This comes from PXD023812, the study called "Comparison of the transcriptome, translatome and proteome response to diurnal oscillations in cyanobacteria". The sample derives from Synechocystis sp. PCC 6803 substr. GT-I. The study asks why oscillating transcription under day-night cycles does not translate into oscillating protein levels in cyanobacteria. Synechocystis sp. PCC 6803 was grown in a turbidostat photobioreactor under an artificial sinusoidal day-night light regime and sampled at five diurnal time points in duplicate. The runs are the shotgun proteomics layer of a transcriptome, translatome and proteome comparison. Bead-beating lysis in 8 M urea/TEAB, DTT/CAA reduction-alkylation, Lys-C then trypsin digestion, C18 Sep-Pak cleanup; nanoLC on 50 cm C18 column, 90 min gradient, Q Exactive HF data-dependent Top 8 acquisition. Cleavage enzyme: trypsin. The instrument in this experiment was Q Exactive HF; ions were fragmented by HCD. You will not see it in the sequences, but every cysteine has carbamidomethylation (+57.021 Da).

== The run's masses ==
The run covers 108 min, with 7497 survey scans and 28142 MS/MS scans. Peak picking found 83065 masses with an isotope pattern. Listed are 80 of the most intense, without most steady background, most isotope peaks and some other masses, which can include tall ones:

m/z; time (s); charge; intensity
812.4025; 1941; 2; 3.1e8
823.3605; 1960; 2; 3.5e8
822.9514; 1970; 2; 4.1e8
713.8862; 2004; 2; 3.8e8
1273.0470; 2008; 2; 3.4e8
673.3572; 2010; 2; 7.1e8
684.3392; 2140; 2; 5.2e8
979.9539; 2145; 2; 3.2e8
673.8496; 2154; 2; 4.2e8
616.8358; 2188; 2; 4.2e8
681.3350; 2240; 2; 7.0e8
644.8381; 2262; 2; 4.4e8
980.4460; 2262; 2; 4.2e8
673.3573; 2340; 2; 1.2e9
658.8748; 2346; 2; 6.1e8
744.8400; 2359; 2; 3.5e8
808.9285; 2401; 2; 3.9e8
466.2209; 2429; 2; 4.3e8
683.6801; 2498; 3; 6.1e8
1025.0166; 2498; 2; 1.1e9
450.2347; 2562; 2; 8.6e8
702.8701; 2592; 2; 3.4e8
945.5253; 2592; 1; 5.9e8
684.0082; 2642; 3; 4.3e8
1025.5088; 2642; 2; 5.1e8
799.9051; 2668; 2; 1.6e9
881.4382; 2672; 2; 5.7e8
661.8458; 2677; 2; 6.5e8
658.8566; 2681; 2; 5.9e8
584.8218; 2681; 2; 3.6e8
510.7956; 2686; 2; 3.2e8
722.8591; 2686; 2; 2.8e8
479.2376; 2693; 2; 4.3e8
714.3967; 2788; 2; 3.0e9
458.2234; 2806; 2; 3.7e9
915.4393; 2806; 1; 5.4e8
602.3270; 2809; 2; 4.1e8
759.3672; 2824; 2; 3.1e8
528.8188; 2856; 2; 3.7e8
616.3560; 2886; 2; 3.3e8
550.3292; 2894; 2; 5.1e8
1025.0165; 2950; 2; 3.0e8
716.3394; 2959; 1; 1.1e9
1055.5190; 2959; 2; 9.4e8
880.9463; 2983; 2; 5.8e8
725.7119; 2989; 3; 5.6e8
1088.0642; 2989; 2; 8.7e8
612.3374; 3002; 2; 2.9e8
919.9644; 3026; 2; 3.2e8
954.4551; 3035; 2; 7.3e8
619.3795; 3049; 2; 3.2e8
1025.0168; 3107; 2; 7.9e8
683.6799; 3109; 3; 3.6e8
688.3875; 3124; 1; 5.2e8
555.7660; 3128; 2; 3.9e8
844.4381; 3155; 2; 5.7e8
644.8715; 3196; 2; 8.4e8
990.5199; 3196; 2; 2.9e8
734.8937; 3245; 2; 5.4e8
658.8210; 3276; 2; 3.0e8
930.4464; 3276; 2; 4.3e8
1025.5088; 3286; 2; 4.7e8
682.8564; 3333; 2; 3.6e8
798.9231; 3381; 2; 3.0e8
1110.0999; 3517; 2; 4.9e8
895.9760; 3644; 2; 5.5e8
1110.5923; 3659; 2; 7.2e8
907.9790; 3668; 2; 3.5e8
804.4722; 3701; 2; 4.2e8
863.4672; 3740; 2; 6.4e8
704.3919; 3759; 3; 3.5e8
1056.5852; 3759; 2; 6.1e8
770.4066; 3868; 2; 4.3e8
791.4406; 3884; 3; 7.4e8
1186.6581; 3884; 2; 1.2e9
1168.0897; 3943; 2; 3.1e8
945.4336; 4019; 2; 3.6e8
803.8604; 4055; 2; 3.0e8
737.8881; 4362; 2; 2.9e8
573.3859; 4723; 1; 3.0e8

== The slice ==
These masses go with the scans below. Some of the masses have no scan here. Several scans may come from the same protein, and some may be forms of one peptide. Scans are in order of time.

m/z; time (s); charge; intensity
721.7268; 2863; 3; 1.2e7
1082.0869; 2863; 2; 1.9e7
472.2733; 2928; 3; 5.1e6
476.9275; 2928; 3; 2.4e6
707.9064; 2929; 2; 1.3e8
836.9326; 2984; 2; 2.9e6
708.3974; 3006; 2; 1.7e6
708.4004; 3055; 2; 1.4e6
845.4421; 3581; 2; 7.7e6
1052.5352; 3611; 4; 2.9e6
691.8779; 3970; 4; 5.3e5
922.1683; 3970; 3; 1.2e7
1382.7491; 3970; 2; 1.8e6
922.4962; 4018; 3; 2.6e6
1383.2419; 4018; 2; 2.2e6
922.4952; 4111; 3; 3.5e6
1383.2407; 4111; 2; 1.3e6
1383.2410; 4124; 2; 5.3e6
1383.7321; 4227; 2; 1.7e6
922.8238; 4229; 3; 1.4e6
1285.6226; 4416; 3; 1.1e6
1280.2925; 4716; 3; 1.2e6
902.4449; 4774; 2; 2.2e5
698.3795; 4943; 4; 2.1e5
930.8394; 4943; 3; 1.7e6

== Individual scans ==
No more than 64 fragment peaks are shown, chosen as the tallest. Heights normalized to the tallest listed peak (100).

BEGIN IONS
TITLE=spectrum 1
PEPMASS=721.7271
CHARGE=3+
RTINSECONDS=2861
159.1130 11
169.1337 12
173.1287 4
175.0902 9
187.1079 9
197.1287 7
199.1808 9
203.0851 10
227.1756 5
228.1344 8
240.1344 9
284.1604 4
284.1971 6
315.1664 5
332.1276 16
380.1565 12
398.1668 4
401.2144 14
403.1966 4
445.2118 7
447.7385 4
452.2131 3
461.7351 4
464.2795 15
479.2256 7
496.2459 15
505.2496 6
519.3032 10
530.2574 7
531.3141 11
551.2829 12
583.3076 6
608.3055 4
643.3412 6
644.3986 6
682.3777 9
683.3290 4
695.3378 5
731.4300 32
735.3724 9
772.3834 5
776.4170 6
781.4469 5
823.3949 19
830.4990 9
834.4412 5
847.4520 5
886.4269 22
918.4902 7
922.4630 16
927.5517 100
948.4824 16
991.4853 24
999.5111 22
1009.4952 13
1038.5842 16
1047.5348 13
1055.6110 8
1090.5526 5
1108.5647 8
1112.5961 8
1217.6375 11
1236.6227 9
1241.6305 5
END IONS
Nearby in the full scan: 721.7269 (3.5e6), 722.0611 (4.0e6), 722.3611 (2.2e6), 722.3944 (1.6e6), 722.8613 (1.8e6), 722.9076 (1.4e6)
Matches:
1. (pyro)-QKPDVGSQVSVQPVSLGEVVK (prob. 0.99)
Source protein: Slr0924 protein (slr0924, Q55386)
Fragment assignments:
159.1130  int VS-CO
169.1337  int PV-CO
173.1287  y3++
187.1079  int VS
197.1287  int PV
228.1344  int QV
240.1344  b2
284.1604  int PVS
315.1664  int SQV
403.1966  b8-H2O++
452.2131  b4
461.7351  b9++
464.2795  y9++
496.2459  b10-H2O++
505.2496  b10++
519.3032  y10-H2O++
531.3141  y5
551.2829  b5
583.3076  int PVSLGE
608.3055  b6
644.3986  y6
695.3378  b7
731.4300  y7
823.3949  b8
830.4990  y8
922.4630  b9
927.5517  y9
991.4853  b10-H2O
1009.4952  b10
1038.5842  y10-NH3
1055.6110  y10
1090.5526  b11-H2O
1108.5647  b11
1236.6227  b12
Probably co-isolated: LIGIEAAGESIVSGK [z=2] - b2 227.1756, b3 284.1971, y8 776.4170, y9 847.4520, y10 918.4902, y11 1047.5348, y13 1217.6375

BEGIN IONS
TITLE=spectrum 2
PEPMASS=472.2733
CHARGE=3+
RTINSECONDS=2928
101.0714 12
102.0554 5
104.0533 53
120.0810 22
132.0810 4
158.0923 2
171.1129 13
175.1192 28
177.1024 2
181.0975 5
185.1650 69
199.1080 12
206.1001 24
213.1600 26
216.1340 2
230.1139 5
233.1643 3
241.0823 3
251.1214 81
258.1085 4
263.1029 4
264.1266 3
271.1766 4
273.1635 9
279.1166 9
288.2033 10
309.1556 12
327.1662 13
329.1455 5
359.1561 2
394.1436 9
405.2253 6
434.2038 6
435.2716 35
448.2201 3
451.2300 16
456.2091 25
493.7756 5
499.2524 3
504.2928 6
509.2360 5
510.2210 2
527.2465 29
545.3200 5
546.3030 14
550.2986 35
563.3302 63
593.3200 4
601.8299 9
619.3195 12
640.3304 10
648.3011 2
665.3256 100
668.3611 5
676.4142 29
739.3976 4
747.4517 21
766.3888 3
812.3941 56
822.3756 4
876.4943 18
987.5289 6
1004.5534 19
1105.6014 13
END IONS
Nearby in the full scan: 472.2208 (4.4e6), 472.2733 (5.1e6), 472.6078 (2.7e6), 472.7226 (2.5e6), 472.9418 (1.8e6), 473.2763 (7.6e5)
Matches:
1. IVPTQEAIQFIR (prob. 0.99)
Source protein: Slr0924 protein (slr0924, Q55386)
Fragment assignments:
101.0714  immonium Q
102.0554  immonium E
120.0810  immonium F
158.0923  y1-NH3
175.1192  y1
185.1650  a2
213.1600  b2
271.1766  y2-NH3
288.2033  y2
309.1556  int PTQ-H2O
327.1662  int PTQ
329.1455  int QEA
359.1561  int TQE
435.2716  y3
456.2091  int PTQE
493.7756  y8-H2O++
527.2465  int PTQEA
545.3200  y4-H2O
546.3030  y4-NH3
563.3302  y4
593.3200  y10-NH3++
601.8299  y10++
640.3304  int PTQEAI
668.3611  b6
676.4142  y5
739.3976  b7
747.4517  y6
876.4943  y7
987.5289  y8-NH3
1004.5534  y8
1105.6014  y9

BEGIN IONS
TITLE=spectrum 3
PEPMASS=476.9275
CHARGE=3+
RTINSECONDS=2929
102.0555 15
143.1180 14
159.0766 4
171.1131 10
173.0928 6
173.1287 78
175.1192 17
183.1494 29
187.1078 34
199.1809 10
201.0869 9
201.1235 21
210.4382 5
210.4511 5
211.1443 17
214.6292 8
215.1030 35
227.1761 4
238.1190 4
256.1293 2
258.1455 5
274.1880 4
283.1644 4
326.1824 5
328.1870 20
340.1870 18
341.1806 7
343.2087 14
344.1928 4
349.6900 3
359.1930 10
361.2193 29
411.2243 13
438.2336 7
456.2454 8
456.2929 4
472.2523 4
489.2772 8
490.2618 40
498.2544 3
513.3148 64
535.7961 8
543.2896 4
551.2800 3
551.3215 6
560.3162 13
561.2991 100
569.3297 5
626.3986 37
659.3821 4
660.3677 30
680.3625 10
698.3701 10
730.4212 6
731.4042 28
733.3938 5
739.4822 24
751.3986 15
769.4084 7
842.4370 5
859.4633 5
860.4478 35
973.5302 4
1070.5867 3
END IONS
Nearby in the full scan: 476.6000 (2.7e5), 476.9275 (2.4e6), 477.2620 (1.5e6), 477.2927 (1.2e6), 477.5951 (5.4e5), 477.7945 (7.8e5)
Matches: no peptide assigned
Part of the spectrum fits: SLGTPIEAVAQSVR [z=3] - y1 175.1192, b2 201.1235, b3 258.1455, y2 274.1880, b4 359.1930, y3 361.2193, b5 456.2454, y4 489.2772, y5 560.3162, b6 569.3297, y6 659.3821, b7 698.3701, y7 730.4212, b8 769.4084, y8 859.4633

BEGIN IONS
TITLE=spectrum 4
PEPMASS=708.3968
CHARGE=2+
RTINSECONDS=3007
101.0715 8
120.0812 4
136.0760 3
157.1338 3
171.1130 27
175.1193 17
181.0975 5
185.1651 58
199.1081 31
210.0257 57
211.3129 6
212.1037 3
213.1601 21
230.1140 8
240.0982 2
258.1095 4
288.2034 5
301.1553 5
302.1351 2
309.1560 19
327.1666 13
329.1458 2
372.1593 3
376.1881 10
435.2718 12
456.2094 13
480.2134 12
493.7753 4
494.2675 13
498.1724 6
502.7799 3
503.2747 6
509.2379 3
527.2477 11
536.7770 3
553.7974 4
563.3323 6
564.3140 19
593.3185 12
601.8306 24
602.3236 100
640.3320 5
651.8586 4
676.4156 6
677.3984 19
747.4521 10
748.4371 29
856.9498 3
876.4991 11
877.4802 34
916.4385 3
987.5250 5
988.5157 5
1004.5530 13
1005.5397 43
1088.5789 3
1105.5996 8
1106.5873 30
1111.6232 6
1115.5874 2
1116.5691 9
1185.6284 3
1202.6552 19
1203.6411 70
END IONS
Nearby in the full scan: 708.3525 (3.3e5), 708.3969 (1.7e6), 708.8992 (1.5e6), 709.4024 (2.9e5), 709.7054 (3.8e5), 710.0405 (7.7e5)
Compared with scan 2, this peptide measures about 0.98 Da heavier. Recurring here: scan 2's b2, y1, y2 and y3. Moved by the same mass: that scan's y4 to 564.3140, y5 to 677.3984, y6 to 748.4371, y7 to 877.4802, y8 to 1005.5397.
Matches:
1. IVPTQEAIQ(deam)FIR (prob. 0.95)
Source protein: Slr0924 protein (slr0924, Q55386)
Fragment assignments:
101.0715  immonium Q
120.0812  immonium F
171.1130  int PT-CO
175.1193  y1
181.0975  int PT-H2O
185.1651  a2
199.1081  int PT
212.1037  int TQ-H2O
213.1601  b2
230.1140  int TQ
240.0982  int QE-H2O
258.1095  int QE
288.2034  y2
309.1560  int PTQ-H2O
327.1666  int PTQ
329.1458  int QEA
435.2718  y3
456.2094  int PTQE
494.2675  y8-H2O++
503.2747  y8++
527.2477  int PTQEA
553.7974  y9++
564.3140  y4
593.3185  y10-H2O++
602.3236  y10++
640.3320  int PTQEAI
651.8586  y11++
677.3984  y5
748.4371  y6
877.4802  y7
987.5250  y8-H2O
988.5157  y8-NH3
1005.5397  y8
1088.5789  y9-H2O
1106.5873  y9
1185.6284  y10-H2O
1203.6411  y10

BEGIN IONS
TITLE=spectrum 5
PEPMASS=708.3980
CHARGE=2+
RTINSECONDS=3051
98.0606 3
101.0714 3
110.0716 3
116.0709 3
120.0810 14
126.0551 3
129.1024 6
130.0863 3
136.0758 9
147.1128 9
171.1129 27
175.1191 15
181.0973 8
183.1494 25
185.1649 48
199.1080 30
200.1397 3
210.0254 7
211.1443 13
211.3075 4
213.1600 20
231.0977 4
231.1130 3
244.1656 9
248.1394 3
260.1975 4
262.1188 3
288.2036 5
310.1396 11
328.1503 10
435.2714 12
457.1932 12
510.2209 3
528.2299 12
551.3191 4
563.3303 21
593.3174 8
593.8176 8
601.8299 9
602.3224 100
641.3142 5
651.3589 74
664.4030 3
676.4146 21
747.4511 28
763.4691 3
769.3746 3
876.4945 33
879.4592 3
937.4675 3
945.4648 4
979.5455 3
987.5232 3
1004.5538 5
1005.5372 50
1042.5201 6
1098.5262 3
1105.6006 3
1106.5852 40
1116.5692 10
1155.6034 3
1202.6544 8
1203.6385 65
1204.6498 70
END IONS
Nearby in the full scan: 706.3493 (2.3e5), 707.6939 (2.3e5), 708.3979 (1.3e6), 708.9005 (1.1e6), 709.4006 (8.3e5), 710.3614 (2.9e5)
Same precursor as scan 4. A modification may sit on another residue here, which would move the fragments between the two sites. Shared peaks include scan 4's b2, y1, y2, y3, y8, y9, y10 and y10++.
Matches:
1. IVPTQ(deam)EAIQFIR (prob. 0.99)
Source protein: Slr0924 protein (slr0924, Q55386)
Fragment assignments:
101.0714  immonium Q
120.0810  immonium F
171.1129  int PT-CO
175.1191  y1
181.0973  int PT-H2O
185.1649  a2
199.1080  int PT
213.1600  b2
231.0977  int TQ(deam)
288.2036  y2
310.1396  int PTQ(deam)-H2O
328.1503  int PTQ(deam)
435.2714  y3
457.1932  int PTQ(deam)E
528.2299  int PTQ(deam)EA
563.3303  y4
593.3174  y10-H2O++
593.8176  y10-H2O++ M+1
602.3224  y10++
641.3142  int PTQ(deam)EAI
676.4146  y5
747.4511  y6
876.4945  y7
987.5232  y8-H2O
1005.5372  y8
1106.5852  y9
1203.6385  y10
1204.6498  y10 M+1

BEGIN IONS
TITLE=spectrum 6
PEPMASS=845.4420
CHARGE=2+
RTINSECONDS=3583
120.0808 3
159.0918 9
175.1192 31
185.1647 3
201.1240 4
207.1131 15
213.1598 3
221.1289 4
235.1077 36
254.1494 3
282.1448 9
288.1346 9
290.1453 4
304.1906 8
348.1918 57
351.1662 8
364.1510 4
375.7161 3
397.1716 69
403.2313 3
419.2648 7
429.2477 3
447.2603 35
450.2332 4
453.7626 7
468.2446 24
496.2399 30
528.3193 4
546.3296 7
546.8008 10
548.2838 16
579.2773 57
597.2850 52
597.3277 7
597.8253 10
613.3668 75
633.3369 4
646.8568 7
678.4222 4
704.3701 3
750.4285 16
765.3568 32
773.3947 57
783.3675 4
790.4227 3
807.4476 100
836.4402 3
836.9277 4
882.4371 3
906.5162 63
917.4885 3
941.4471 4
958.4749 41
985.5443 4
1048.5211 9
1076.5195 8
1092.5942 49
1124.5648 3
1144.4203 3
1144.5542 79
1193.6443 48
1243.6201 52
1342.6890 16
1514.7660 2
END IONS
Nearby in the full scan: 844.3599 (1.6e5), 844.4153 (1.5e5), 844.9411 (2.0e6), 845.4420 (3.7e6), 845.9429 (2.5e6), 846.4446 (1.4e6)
Matches:
1. SFLVVWNAPQPFER (prob. 0.99)
Source protein: Slr1940 protein (slr1940, P74500)
Fragment assignments:
120.0808  immonium F
159.0918  immonium W
175.1192  y1
207.1131  a2
235.1077  b2
348.1918  b3
419.2648  a4
429.2477  b4-H2O
447.2603  b4
528.3193  b5-H2O
546.3296  b5
548.2838  y4
773.3947  y6
836.4402  prec-H2O++
836.9277  prec-NH3++
917.4885  b8
941.4471  y8-NH3
958.4749  y8
1144.5542  y9
1243.6201  y10
1342.6890  y11

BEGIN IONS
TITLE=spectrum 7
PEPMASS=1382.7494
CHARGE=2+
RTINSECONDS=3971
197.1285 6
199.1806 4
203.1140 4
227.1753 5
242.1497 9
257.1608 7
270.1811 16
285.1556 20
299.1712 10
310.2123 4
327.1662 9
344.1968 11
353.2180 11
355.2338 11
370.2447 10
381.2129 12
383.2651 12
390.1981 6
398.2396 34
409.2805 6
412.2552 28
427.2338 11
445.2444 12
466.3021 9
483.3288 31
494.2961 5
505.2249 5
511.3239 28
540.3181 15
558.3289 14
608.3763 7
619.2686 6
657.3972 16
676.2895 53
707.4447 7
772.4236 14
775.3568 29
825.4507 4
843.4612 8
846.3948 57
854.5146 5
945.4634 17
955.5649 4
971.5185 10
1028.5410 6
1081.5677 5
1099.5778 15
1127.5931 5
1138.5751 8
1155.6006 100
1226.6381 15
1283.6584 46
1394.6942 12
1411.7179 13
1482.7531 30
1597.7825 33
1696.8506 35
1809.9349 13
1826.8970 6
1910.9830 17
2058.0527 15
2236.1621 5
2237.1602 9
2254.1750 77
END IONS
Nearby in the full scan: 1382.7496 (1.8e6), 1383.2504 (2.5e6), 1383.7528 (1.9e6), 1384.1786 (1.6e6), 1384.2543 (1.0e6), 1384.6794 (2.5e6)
Matches:
1. ILQGVPVFTIVDAQGAPLVAVGNDNEK (prob. 0.99)
Source protein: Slr0924 protein (slr0924, Q55386)
Fragment assignments:
197.1285  int VP
199.1806  a2
227.1753  b2
242.1497  int LQ
270.1811  int VAV
285.1556  int QGV
299.1712  int LQG
310.2123  int PLV
344.1968  int PVF
353.2180  int GVPV
355.2338  b3
383.2651  int LVAV
390.1981  y3
398.2396  int LQGV
412.2552  b4
445.2444  int PVFT
483.3288  a5
494.2961  b5-NH3
505.2249  y4
511.3239  b5
558.3289  int PVFTI
608.3763  b6
619.2686  y5
657.3972  int PVFTIV
676.2895  y6
707.4447  b7
775.3568  y7
846.3948  y8
854.5146  b8
945.4634  y9
955.5649  b9
1127.5931  y22++
1138.5751  y11-NH3
1155.6006  y11
1226.6381  y12
1283.6584  y13
1394.6942  y14-NH3
1411.7179  y14
1482.7531  y15
1597.7825  y16
1696.8506  y17
1809.9349  y18
1910.9830  y19
2058.0527  y20
2236.1621  y22-H2O
2237.1602  y22-NH3
2254.1750  y22

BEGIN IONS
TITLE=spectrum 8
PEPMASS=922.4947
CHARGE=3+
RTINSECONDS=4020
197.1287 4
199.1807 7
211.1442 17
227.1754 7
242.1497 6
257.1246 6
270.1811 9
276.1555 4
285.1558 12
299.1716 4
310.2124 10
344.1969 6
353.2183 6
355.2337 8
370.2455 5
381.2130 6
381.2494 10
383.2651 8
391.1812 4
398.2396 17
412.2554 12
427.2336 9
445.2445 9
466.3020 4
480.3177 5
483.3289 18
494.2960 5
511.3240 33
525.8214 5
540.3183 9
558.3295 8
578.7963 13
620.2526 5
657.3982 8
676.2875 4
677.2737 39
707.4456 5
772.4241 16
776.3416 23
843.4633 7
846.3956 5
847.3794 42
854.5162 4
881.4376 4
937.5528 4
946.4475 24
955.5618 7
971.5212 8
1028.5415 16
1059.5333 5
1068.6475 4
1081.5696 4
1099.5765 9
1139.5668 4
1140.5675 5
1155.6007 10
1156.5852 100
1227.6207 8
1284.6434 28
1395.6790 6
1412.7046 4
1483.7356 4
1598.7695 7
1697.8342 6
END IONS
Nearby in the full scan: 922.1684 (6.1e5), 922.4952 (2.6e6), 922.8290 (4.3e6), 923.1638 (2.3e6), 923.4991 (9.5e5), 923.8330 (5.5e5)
Compared with scan 7, this peptide measures about 0.98 Da heavier. Recurring here: that scan's b2, b3, b4, b5, b7, b8 and b9. Moved by the same mass: that scan's y3 to 391.1812, y5 to 620.2526, y6 to 677.2737, y7 to 776.3416, y8 to 847.3794.
Matches:
1. ILQGVPVFTIVDAQGAPLVAVGNDN(deam)EK (prob. 0.90)
2. ILQGVPVFTIVDAQGAPLVAVGN(deam)DNEK (prob. 0.05)
Source protein: Slr0924 protein (slr0924, Q55386)
Fragment assignments (top candidate):
197.1287  int VP
199.1807  a2
211.1442  int PL
227.1754  b2
242.1497  int LQ
257.1246  int AQG
270.1811  int VAV
276.1555  y2
285.1558  int QGV
299.1716  int LQG
310.2124  int PLV
344.1969  int PVF
353.2183  int GVPV
355.2337  b3
381.2494  int APLV
383.2651  int LVAV
391.1812  y3
398.2396  int LQGV
412.2554  b4
445.2445  int PVFT
480.3177  int PLVAV
483.3289  a5
494.2960  b5-NH3
511.3240  b5
558.3295  int PVFTI
578.7963  y11++
620.2526  y5
657.3982  int PVFTIV
677.2737  y6
707.4456  b7
776.3416  y7
847.3794  y8
854.5162  b8
937.5528  b9-H2O
946.4475  y9
955.5618  b9
1059.5333  y10
1068.6475  b10
1139.5668  y11-NH3
1140.5675  y11-NH3 M+1
1156.5852  y11
1227.6207  y12
1284.6434  y13
1395.6790  y14-NH3
1412.7046  y14
1483.7356  y15
1598.7695  y16
1697.8342  y17

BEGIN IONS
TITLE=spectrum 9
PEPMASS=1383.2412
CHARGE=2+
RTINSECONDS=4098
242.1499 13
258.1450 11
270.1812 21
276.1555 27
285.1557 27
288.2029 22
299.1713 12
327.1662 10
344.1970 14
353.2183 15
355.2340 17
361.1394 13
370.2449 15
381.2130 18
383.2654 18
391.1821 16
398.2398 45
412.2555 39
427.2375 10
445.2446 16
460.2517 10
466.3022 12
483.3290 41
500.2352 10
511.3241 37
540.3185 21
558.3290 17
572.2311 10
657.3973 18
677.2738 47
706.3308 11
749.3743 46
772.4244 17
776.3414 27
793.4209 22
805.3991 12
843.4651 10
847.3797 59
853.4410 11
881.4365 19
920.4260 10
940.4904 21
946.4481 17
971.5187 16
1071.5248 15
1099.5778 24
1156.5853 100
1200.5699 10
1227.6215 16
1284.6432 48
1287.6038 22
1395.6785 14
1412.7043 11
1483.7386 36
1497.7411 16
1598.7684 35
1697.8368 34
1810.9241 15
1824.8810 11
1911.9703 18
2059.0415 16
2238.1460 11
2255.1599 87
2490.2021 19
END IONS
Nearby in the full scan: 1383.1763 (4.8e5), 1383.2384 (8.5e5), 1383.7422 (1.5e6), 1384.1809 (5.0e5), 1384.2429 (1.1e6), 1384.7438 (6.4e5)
The same neutral mass as scan 8, at another charge. Shared peaks include that scan's y9, y11, y12, y13, y14, y15, y16 and y17.
Matches:
1. ILQGVPVFTIVDAQGAPLVAVGNDN(deam)EK (prob. 0.98)
Source protein: Slr0924 protein (slr0924, Q55386)
Fragment assignments:
242.1499  int LQ
258.1450  y2-H2O
270.1812  int VAV
276.1555  y2
285.1557  int QGV
299.1713  int LQG
344.1970  int PVF
353.2183  int GVPV
355.2340  b3
383.2654  int LVAV
391.1821  y3
398.2398  int LQGV
412.2555  b4
445.2446  int PVFT
483.3290  a5
511.3241  b5
558.3290  int PVFTI
657.3973  int PVFTIV
677.2738  y6
776.3414  y7
847.3797  y8
946.4481  y9
1156.5853  y11
1227.6215  y12
1284.6432  y13
1395.6785  y14-NH3
1412.7043  y14
1483.7386  y15
1598.7684  y16
1697.8368  y17
1810.9241  y18
1911.9703  y19
2059.0415  y20
2238.1460  y22-NH3
2255.1599  y22

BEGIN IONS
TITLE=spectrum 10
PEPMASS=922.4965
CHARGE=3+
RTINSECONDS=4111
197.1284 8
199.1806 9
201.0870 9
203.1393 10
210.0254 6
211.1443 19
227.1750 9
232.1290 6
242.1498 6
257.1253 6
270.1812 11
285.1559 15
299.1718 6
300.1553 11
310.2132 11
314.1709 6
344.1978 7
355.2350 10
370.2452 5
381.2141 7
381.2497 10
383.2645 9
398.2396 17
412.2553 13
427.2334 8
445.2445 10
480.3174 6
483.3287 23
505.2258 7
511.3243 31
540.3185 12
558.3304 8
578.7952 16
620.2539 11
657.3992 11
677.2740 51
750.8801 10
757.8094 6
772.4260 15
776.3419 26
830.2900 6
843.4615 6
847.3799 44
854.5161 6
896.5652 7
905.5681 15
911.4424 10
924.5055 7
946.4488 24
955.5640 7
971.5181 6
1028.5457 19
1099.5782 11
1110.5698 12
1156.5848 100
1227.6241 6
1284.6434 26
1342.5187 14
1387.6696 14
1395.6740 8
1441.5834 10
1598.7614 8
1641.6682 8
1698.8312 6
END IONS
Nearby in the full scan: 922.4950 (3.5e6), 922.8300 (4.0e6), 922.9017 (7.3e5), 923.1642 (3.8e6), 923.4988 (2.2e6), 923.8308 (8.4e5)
Same neutral mass as scan 9, at another charge and at about the same time. A modification may sit on another residue here, which would move the fragments between the two sites. Shared peaks include that scan's y6, y7, y8, y9, y11, y12, y13 and y16.
Matches:
1. ILQGVPVFTIVDAQGAPLVAVGN(deam)DNEK (prob. 0.95)
Source protein: Slr0924 protein (slr0924, Q55386)
Fragment assignments:
197.1284  int VP
199.1806  a2
211.1443  int PL
227.1750  b2
242.1498  int LQ
257.1253  int AQG
270.1812  int VAV
285.1559  int QGV
299.1718  int LQG
310.2132  int PLV
344.1978  int PVF
355.2350  b3
381.2497  int APLV
383.2645  int LVAV
398.2396  int LQGV
412.2553  b4
445.2445  int PVFT
480.3174  int PLVAV
483.3287  a5
505.2258  y4
511.3243  b5
558.3304  int PVFTI
578.7952  y11++
620.2539  y5
657.3992  int PVFTIV
677.2740  y6
776.3419  y7
847.3799  y8
854.5161  b8
946.4488  y9
955.5640  b9
1156.5848  y11
1227.6241  y12
1284.6434  y13
1395.6740  y14-NH3
1598.7614  y16

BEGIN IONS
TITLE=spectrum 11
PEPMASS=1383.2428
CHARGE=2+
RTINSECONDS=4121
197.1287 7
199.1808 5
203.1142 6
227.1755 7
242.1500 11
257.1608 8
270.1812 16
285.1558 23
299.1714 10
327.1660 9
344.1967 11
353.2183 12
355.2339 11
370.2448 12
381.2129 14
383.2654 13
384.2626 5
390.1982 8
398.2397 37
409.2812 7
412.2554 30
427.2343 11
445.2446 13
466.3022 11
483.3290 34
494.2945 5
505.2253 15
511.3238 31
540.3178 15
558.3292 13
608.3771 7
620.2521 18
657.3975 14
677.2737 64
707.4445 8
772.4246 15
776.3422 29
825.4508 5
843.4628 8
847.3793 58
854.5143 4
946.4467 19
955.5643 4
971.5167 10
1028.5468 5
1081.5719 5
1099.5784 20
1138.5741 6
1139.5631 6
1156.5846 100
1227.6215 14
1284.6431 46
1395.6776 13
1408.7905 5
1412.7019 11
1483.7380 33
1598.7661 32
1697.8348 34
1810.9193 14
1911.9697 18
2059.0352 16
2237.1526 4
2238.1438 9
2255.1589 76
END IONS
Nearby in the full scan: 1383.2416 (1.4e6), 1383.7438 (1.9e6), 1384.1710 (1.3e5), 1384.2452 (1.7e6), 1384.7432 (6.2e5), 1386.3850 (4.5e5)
The same precursor as scan 9 and at about the same time. A modification may sit on another residue here, which would move the fragments between the two sites. The peaks in common include scan 9's y14, y15, y16, y17, y18, y19, y20 and y22.
Matches:
1. ILQGVPVFTIVDAQGAPLVAVGN(deam)DNEK (prob. 0.99)
Source protein: Slr0924 protein (slr0924, Q55386)
Fragment assignments:
197.1287  int VP
199.1808  a2
227.1755  b2
242.1500  int LQ
270.1812  int VAV
285.1558  int QGV
299.1714  int LQG
344.1967  int PVF
353.2183  int GVPV
355.2339  b3
383.2654  int LVAV
384.2626  a4
390.1982  y3
398.2397  int LQGV
412.2554  b4
445.2446  int PVFT
483.3290  a5
494.2945  b5-NH3
505.2253  y4
511.3238  b5
558.3292  int PVFTI
608.3771  b6
620.2521  y5
657.3975  int PVFTIV
677.2737  y6
707.4445  b7
776.3422  y7
847.3793  y8
854.5143  b8
946.4467  y9
955.5643  b9
1138.5741  y11-H2O
1139.5631  y11-NH3
1156.5846  y11
1227.6215  y12
1284.6431  y13
1395.6776  y14-NH3
1412.7019  y14
1483.7380  y15
1598.7661  y16
1697.8348  y17
1810.9193  y18
1911.9697  y19
2059.0352  y20
2237.1526  y22-H2O
2238.1438  y22-NH3
2255.1589  y22

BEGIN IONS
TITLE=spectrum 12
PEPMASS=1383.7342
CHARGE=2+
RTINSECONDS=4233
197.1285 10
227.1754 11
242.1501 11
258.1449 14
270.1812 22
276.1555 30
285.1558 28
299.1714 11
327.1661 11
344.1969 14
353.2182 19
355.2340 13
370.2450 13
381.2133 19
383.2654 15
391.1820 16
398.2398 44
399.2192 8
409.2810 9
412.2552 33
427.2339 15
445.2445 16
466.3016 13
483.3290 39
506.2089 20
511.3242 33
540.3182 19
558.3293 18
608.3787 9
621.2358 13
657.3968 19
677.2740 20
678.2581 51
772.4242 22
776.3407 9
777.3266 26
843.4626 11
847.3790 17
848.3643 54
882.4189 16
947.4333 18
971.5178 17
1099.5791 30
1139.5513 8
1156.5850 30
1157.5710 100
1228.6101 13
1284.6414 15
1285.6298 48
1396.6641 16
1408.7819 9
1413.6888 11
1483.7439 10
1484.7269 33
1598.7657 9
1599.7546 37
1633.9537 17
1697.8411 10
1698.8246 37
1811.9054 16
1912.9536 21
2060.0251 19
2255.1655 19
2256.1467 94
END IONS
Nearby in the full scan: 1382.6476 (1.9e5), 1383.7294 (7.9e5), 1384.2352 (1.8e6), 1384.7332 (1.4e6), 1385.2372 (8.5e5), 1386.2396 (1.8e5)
Relative to scan 11, the neutral mass is about 0.98 Da heavier. Recurring here: that scan's b2, b3, b4, b5 and b6. Shifted by that mass: that scan's y3 to 391.1820, y4 to 506.2089, y5 to 621.2358, y6 to 678.2581, y7 to 777.3266.
Matches:
1. ILQGVPVFTIVDAQGAPLVAVGN(deam)DN(deam)EK (prob. 0.99)
Source protein: Slr0924 protein (slr0924, Q55386)
Fragment assignments:
197.1285  int VP
227.1754  b2
242.1501  int LQ
258.1449  y2-H2O
270.1812  int VAV
276.1555  y2
285.1558  int QGV
299.1714  int LQG
344.1969  int PVF
353.2182  int GVPV
355.2340  b3
383.2654  int LVAV
391.1820  y3
398.2398  int LQGV
412.2552  b4
445.2445  int PVFT
483.3290  a5
506.2089  y4
511.3242  b5
558.3293  int PVFTI
608.3787  b6
621.2358  y5
657.3968  int PVFTIV
678.2581  y6
777.3266  y7
848.3643  y8
947.4333  y9
1139.5513  y11-H2O
1157.5710  y11
1228.6101  y12
1285.6298  y13
1396.6641  y14-NH3
1413.6888  y14
1484.7269  y15
1599.7546  y16
1698.8246  y17
1811.9054  y18
1912.9536  y19
2060.0251  y20
2256.1467  y22

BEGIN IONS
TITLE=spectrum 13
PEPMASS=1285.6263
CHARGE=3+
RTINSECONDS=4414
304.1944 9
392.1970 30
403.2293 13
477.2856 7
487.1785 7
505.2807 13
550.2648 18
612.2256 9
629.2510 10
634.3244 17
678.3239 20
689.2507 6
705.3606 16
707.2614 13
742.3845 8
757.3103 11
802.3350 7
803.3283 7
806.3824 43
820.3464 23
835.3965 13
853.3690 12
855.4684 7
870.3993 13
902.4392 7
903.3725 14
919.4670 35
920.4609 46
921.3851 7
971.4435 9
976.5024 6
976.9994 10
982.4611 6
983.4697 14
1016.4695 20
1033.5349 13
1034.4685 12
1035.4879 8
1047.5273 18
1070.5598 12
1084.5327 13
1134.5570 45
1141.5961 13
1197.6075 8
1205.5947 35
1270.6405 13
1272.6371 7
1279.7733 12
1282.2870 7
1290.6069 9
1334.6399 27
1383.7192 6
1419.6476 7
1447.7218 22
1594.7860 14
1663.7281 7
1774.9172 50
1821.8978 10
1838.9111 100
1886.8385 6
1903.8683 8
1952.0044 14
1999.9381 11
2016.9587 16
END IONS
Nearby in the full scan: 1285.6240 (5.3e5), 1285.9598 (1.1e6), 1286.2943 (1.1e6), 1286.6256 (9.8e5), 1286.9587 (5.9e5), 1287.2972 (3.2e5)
Matches:
1. GGEDQGYLTIQQENEQIIPFFLEASQIQQM(ox)VER (prob. 0.99)
Source protein: Slr0924 protein (slr0924, Q55386)
Fragment assignments:
392.1970  int PFF
403.2293  y3
487.1785  b5
505.2807  int IPFF
550.2648  y4
634.3244  int PFFLE
678.3239  y5
689.2507  b7-H2O
705.3606  int PFFLEA
707.2614  b7
742.3845  y6-CH4SO
802.3350  b8-H2O
803.3283  b8-NH3
806.3824  y6
820.3464  b8
855.4684  y7-CH4SO
902.4392  y7-NH3
919.4670  y7
976.5024  y16++
976.9994  y16++ M+1
1016.4695  b10-H2O
1047.5273  y8
1070.5598  y9-CH4SO
1134.5570  y9
1141.5961  y10-CH4SO
1205.5947  y10
1270.6405  y11-CH4SO
1290.6069  b12
1334.6399  y11
1383.7192  y12-CH4SO
1419.6476  b13
1447.7218  y12
1594.7860  y13
1774.9172  y15-CH4SO
1821.8978  y15-NH3
1838.9111  y15
1886.8385  b17-NH3
1903.8683  b17
1952.0044  y16
1999.9381  b18-NH3
2016.9587  b18

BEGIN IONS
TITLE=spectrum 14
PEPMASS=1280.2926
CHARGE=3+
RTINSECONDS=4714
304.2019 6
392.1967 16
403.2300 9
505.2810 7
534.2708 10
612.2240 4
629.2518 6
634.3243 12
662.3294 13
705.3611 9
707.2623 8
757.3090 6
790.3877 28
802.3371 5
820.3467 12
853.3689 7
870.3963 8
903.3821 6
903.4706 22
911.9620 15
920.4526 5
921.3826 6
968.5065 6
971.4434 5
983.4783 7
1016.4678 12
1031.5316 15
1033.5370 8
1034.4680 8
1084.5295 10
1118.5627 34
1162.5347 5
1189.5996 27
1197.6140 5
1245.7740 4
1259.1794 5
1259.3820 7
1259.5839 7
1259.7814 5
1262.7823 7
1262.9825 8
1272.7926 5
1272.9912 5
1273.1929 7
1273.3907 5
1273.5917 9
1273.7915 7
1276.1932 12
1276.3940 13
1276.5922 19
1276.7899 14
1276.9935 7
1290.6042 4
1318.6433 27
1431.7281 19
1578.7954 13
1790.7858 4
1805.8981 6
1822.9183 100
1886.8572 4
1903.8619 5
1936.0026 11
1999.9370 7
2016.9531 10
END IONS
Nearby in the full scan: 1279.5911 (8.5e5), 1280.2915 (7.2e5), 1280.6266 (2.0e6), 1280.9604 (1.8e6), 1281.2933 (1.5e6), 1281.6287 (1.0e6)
Relative to scan 13, the neutral mass is about 16.00 Da lighter. The peaks in common include that scan's b7, b8, b12, b17, b18 and y3. Moved by the same mass: that scan's y4 to 534.2708, y5 to 662.3294, y6 to 790.3877, y7 to 903.4706, y8 to 1031.5316.
Matches:
1. GGEDQGYLTIQQENEQIIPFFLEASQIQQMVER (prob. 0.99)
Source protein: Slr0924 protein (slr0924, Q55386)
Fragment assignments:
392.1967  int PFF
403.2300  y3
505.2810  int IPFF
534.2708  y4
634.3243  int PFFLE
662.3294  y5
705.3611  int PFFLEA
707.2623  b7
790.3877  y6
802.3371  b8-H2O
820.3467  b8
903.3821  b9-H2O
903.4706  y7
911.9620  y15++
968.5065  y16++
1016.4678  b10-H2O
1031.5316  y8
1118.5627  y9
1162.5347  b11
1189.5996  y10
1290.6042  b12
1318.6433  y11
1431.7281  y12
1578.7954  y13
1790.7858  b16
1805.8981  y15-NH3
1822.9183  y15
1886.8572  b17-NH3
1903.8619  b17
1936.0026  y16
1999.9370  b18-NH3
2016.9531  b18

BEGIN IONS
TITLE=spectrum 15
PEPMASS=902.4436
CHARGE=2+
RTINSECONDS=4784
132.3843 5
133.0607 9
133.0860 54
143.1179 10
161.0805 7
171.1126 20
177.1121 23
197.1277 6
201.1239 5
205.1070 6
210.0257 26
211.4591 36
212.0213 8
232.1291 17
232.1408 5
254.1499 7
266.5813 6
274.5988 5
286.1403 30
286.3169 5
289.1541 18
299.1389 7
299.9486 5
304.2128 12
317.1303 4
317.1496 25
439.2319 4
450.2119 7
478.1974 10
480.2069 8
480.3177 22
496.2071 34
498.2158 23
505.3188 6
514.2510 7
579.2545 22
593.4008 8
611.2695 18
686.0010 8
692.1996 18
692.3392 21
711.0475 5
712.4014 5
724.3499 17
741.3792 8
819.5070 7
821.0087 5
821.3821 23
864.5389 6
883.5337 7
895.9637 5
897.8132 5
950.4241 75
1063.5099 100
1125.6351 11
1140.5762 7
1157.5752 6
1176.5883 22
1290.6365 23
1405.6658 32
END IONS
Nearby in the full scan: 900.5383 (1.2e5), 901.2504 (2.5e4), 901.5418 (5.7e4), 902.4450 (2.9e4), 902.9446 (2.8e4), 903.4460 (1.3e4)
Matches:
1. GLDLDNLIEEIESMGR (prob. 0.99)
Source protein: Slr1203 protein (slr1203, P73353)
Fragment assignments:
143.1179  a2
171.1126  b2
232.1408  y2
286.1403  b3
450.2119  y4
514.2510  b5
579.2545  y5
611.2695  b6-NH3
692.3392  y6
724.3499  b7-NH3
741.3792  b7
821.3821  y7
950.4241  y8
1063.5099  y9
1176.5883  y10
1290.6365  y11
1405.6658  y12

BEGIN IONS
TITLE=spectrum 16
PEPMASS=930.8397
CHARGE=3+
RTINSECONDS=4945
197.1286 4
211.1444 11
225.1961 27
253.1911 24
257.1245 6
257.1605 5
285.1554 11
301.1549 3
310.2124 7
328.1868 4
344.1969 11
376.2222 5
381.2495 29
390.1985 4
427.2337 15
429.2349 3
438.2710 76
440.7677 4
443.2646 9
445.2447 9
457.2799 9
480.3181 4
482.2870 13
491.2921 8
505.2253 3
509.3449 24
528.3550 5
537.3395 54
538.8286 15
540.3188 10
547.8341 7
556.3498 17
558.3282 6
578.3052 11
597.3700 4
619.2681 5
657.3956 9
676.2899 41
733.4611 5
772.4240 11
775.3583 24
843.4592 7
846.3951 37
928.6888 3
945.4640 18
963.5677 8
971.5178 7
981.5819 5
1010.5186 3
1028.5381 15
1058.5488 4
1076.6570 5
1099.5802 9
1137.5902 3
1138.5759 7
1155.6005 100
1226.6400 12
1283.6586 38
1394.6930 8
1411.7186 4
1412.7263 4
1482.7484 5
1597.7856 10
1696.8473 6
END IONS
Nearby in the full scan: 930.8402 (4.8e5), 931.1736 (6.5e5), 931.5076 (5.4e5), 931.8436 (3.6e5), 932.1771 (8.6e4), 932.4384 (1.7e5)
Compared with scan 7, the neutral mass is about 26.01 Da heavier. Recurring here: that scan's y9, y11, y12, y13, y14, y15, y16 and y17. Shifted by that mass: scan 7's b2 to 253.1911, b3 to 381.2495, b4 to 438.2710, b5 to 537.3395, b7 to 733.4611.
Matches:
1. (+26)-ILQGVPVFTIVDAQGAPLVAVGNDNEK (prob. 0.90)
Source protein: Slr0924 protein (slr0924, Q55386)
Fragment assignments:
197.1286  int VP
211.1444  int PL
225.1961  a2
253.1911  b2
257.1245  int AQG
285.1554  int QGV
310.2124  int PLV
328.1868  int IVD
344.1969  int PVF
381.2495  b3
390.1985  y3
429.2349  int TIVD
438.2710  b4
443.2646  int VPVF
445.2447  int PVFT
480.3181  int PLVAV
505.2253  y4
509.3449  a5
537.3395  b5
558.3282  int PVFTI
578.3052  y11++
619.2681  y5
657.3956  int PVFTIV
676.2899  y6
733.4611  b7
775.3583  y7
846.3951  y8
945.4640  y9
963.5677  b9-H2O
981.5819  b9
1058.5488  y10
1076.6570  b10-H2O
1137.5902  y11-H2O
1138.5759  y11-NH3
1155.6005  y11
1226.6400  y12
1283.6586  y13
1394.6930  y14-NH3
1411.7186  y14
1412.7263  y14 M+1
1482.7484  y15
1597.7856  y16
1696.8473  y17

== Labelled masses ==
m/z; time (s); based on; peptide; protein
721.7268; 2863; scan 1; (pyro)-QKPDVGSQVSVQPVSLGEVVK; Slr0924 protein (Q55386)
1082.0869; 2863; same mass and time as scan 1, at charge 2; (pyro)-QKPDVGSQVSVQPVSLGEVVK; Slr0924 protein (Q55386)
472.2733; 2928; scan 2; IVPTQEAIQFIR; Slr0924 protein (Q55386)
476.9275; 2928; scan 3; unlabelled; -
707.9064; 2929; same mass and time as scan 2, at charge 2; IVPTQEAIQFIR; Slr0924 protein (Q55386)
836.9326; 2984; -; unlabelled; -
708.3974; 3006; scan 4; IVPTQEAIQ(deam)FIR; Slr0924 protein (Q55386)
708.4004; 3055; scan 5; IVPTQ(deam)EAIQFIR; Slr0924 protein (Q55386)
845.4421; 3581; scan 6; SFLVVWNAPQPFER; Slr1940 protein (P74500)
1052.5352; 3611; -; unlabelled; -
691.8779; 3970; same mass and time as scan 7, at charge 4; ILQGVPVFTIVDAQGAPLVAVGNDNEK; Slr0924 protein (Q55386)
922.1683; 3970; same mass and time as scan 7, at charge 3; ILQGVPVFTIVDAQGAPLVAVGNDNEK; Slr0924 protein (Q55386)
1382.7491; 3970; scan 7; ILQGVPVFTIVDAQGAPLVAVGNDNEK; Slr0924 protein (Q55386)
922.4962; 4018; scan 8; ILQGVPVFTIVDAQGAPLVAVGNDN(deam)EK (site uncertain); Slr0924 protein (Q55386)
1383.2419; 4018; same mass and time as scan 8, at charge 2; ILQGVPVFTIVDAQGAPLVAVGNDN(deam)EK (site uncertain); Slr0924 protein (Q55386)
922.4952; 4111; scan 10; ILQGVPVFTIVDAQGAPLVAVGN(deam)DNEK; Slr0924 protein (Q55386)
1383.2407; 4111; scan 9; ILQGVPVFTIVDAQGAPLVAVGNDN(deam)EK; Slr0924 protein (Q55386)
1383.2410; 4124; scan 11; ILQGVPVFTIVDAQGAPLVAVGN(deam)DNEK; Slr0924 protein (Q55386)
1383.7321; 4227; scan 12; ILQGVPVFTIVDAQGAPLVAVGN(deam)DN(deam)EK; Slr0924 protein (Q55386)
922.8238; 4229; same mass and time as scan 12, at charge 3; ILQGVPVFTIVDAQGAPLVAVGN(deam)DN(deam)EK; Slr0924 protein (Q55386)
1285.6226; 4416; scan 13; GGEDQGYLTIQQENEQIIPFFLEASQIQQM(ox)VER; Slr0924 protein (Q55386)
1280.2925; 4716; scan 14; GGEDQGYLTIQQENEQIIPFFLEASQIQQMVER; Slr0924 protein (Q55386)
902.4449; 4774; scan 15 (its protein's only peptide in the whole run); GLDLDNLIEEIESMGR; Slr1203 protein (P73353) (rests on one peptide)
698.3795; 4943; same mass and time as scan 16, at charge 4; (+26)-ILQGVPVFTIVDAQGAPLVAVGNDNEK; Slr0924 protein (Q55386)
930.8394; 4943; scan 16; (+26)-ILQGVPVFTIVDAQGAPLVAVGNDNEK; Slr0924 protein (Q55386)

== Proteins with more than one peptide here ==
- Scans 1, 2, 4, 5, 7, 8, 9, 10, 11, 12, 13, 14 and 16: 4 peptides of Slr0924 protein (slr0924, Q55386). These scans cover residues 84-110, 131-151, 196-228 and 267-278 of its 286 residues.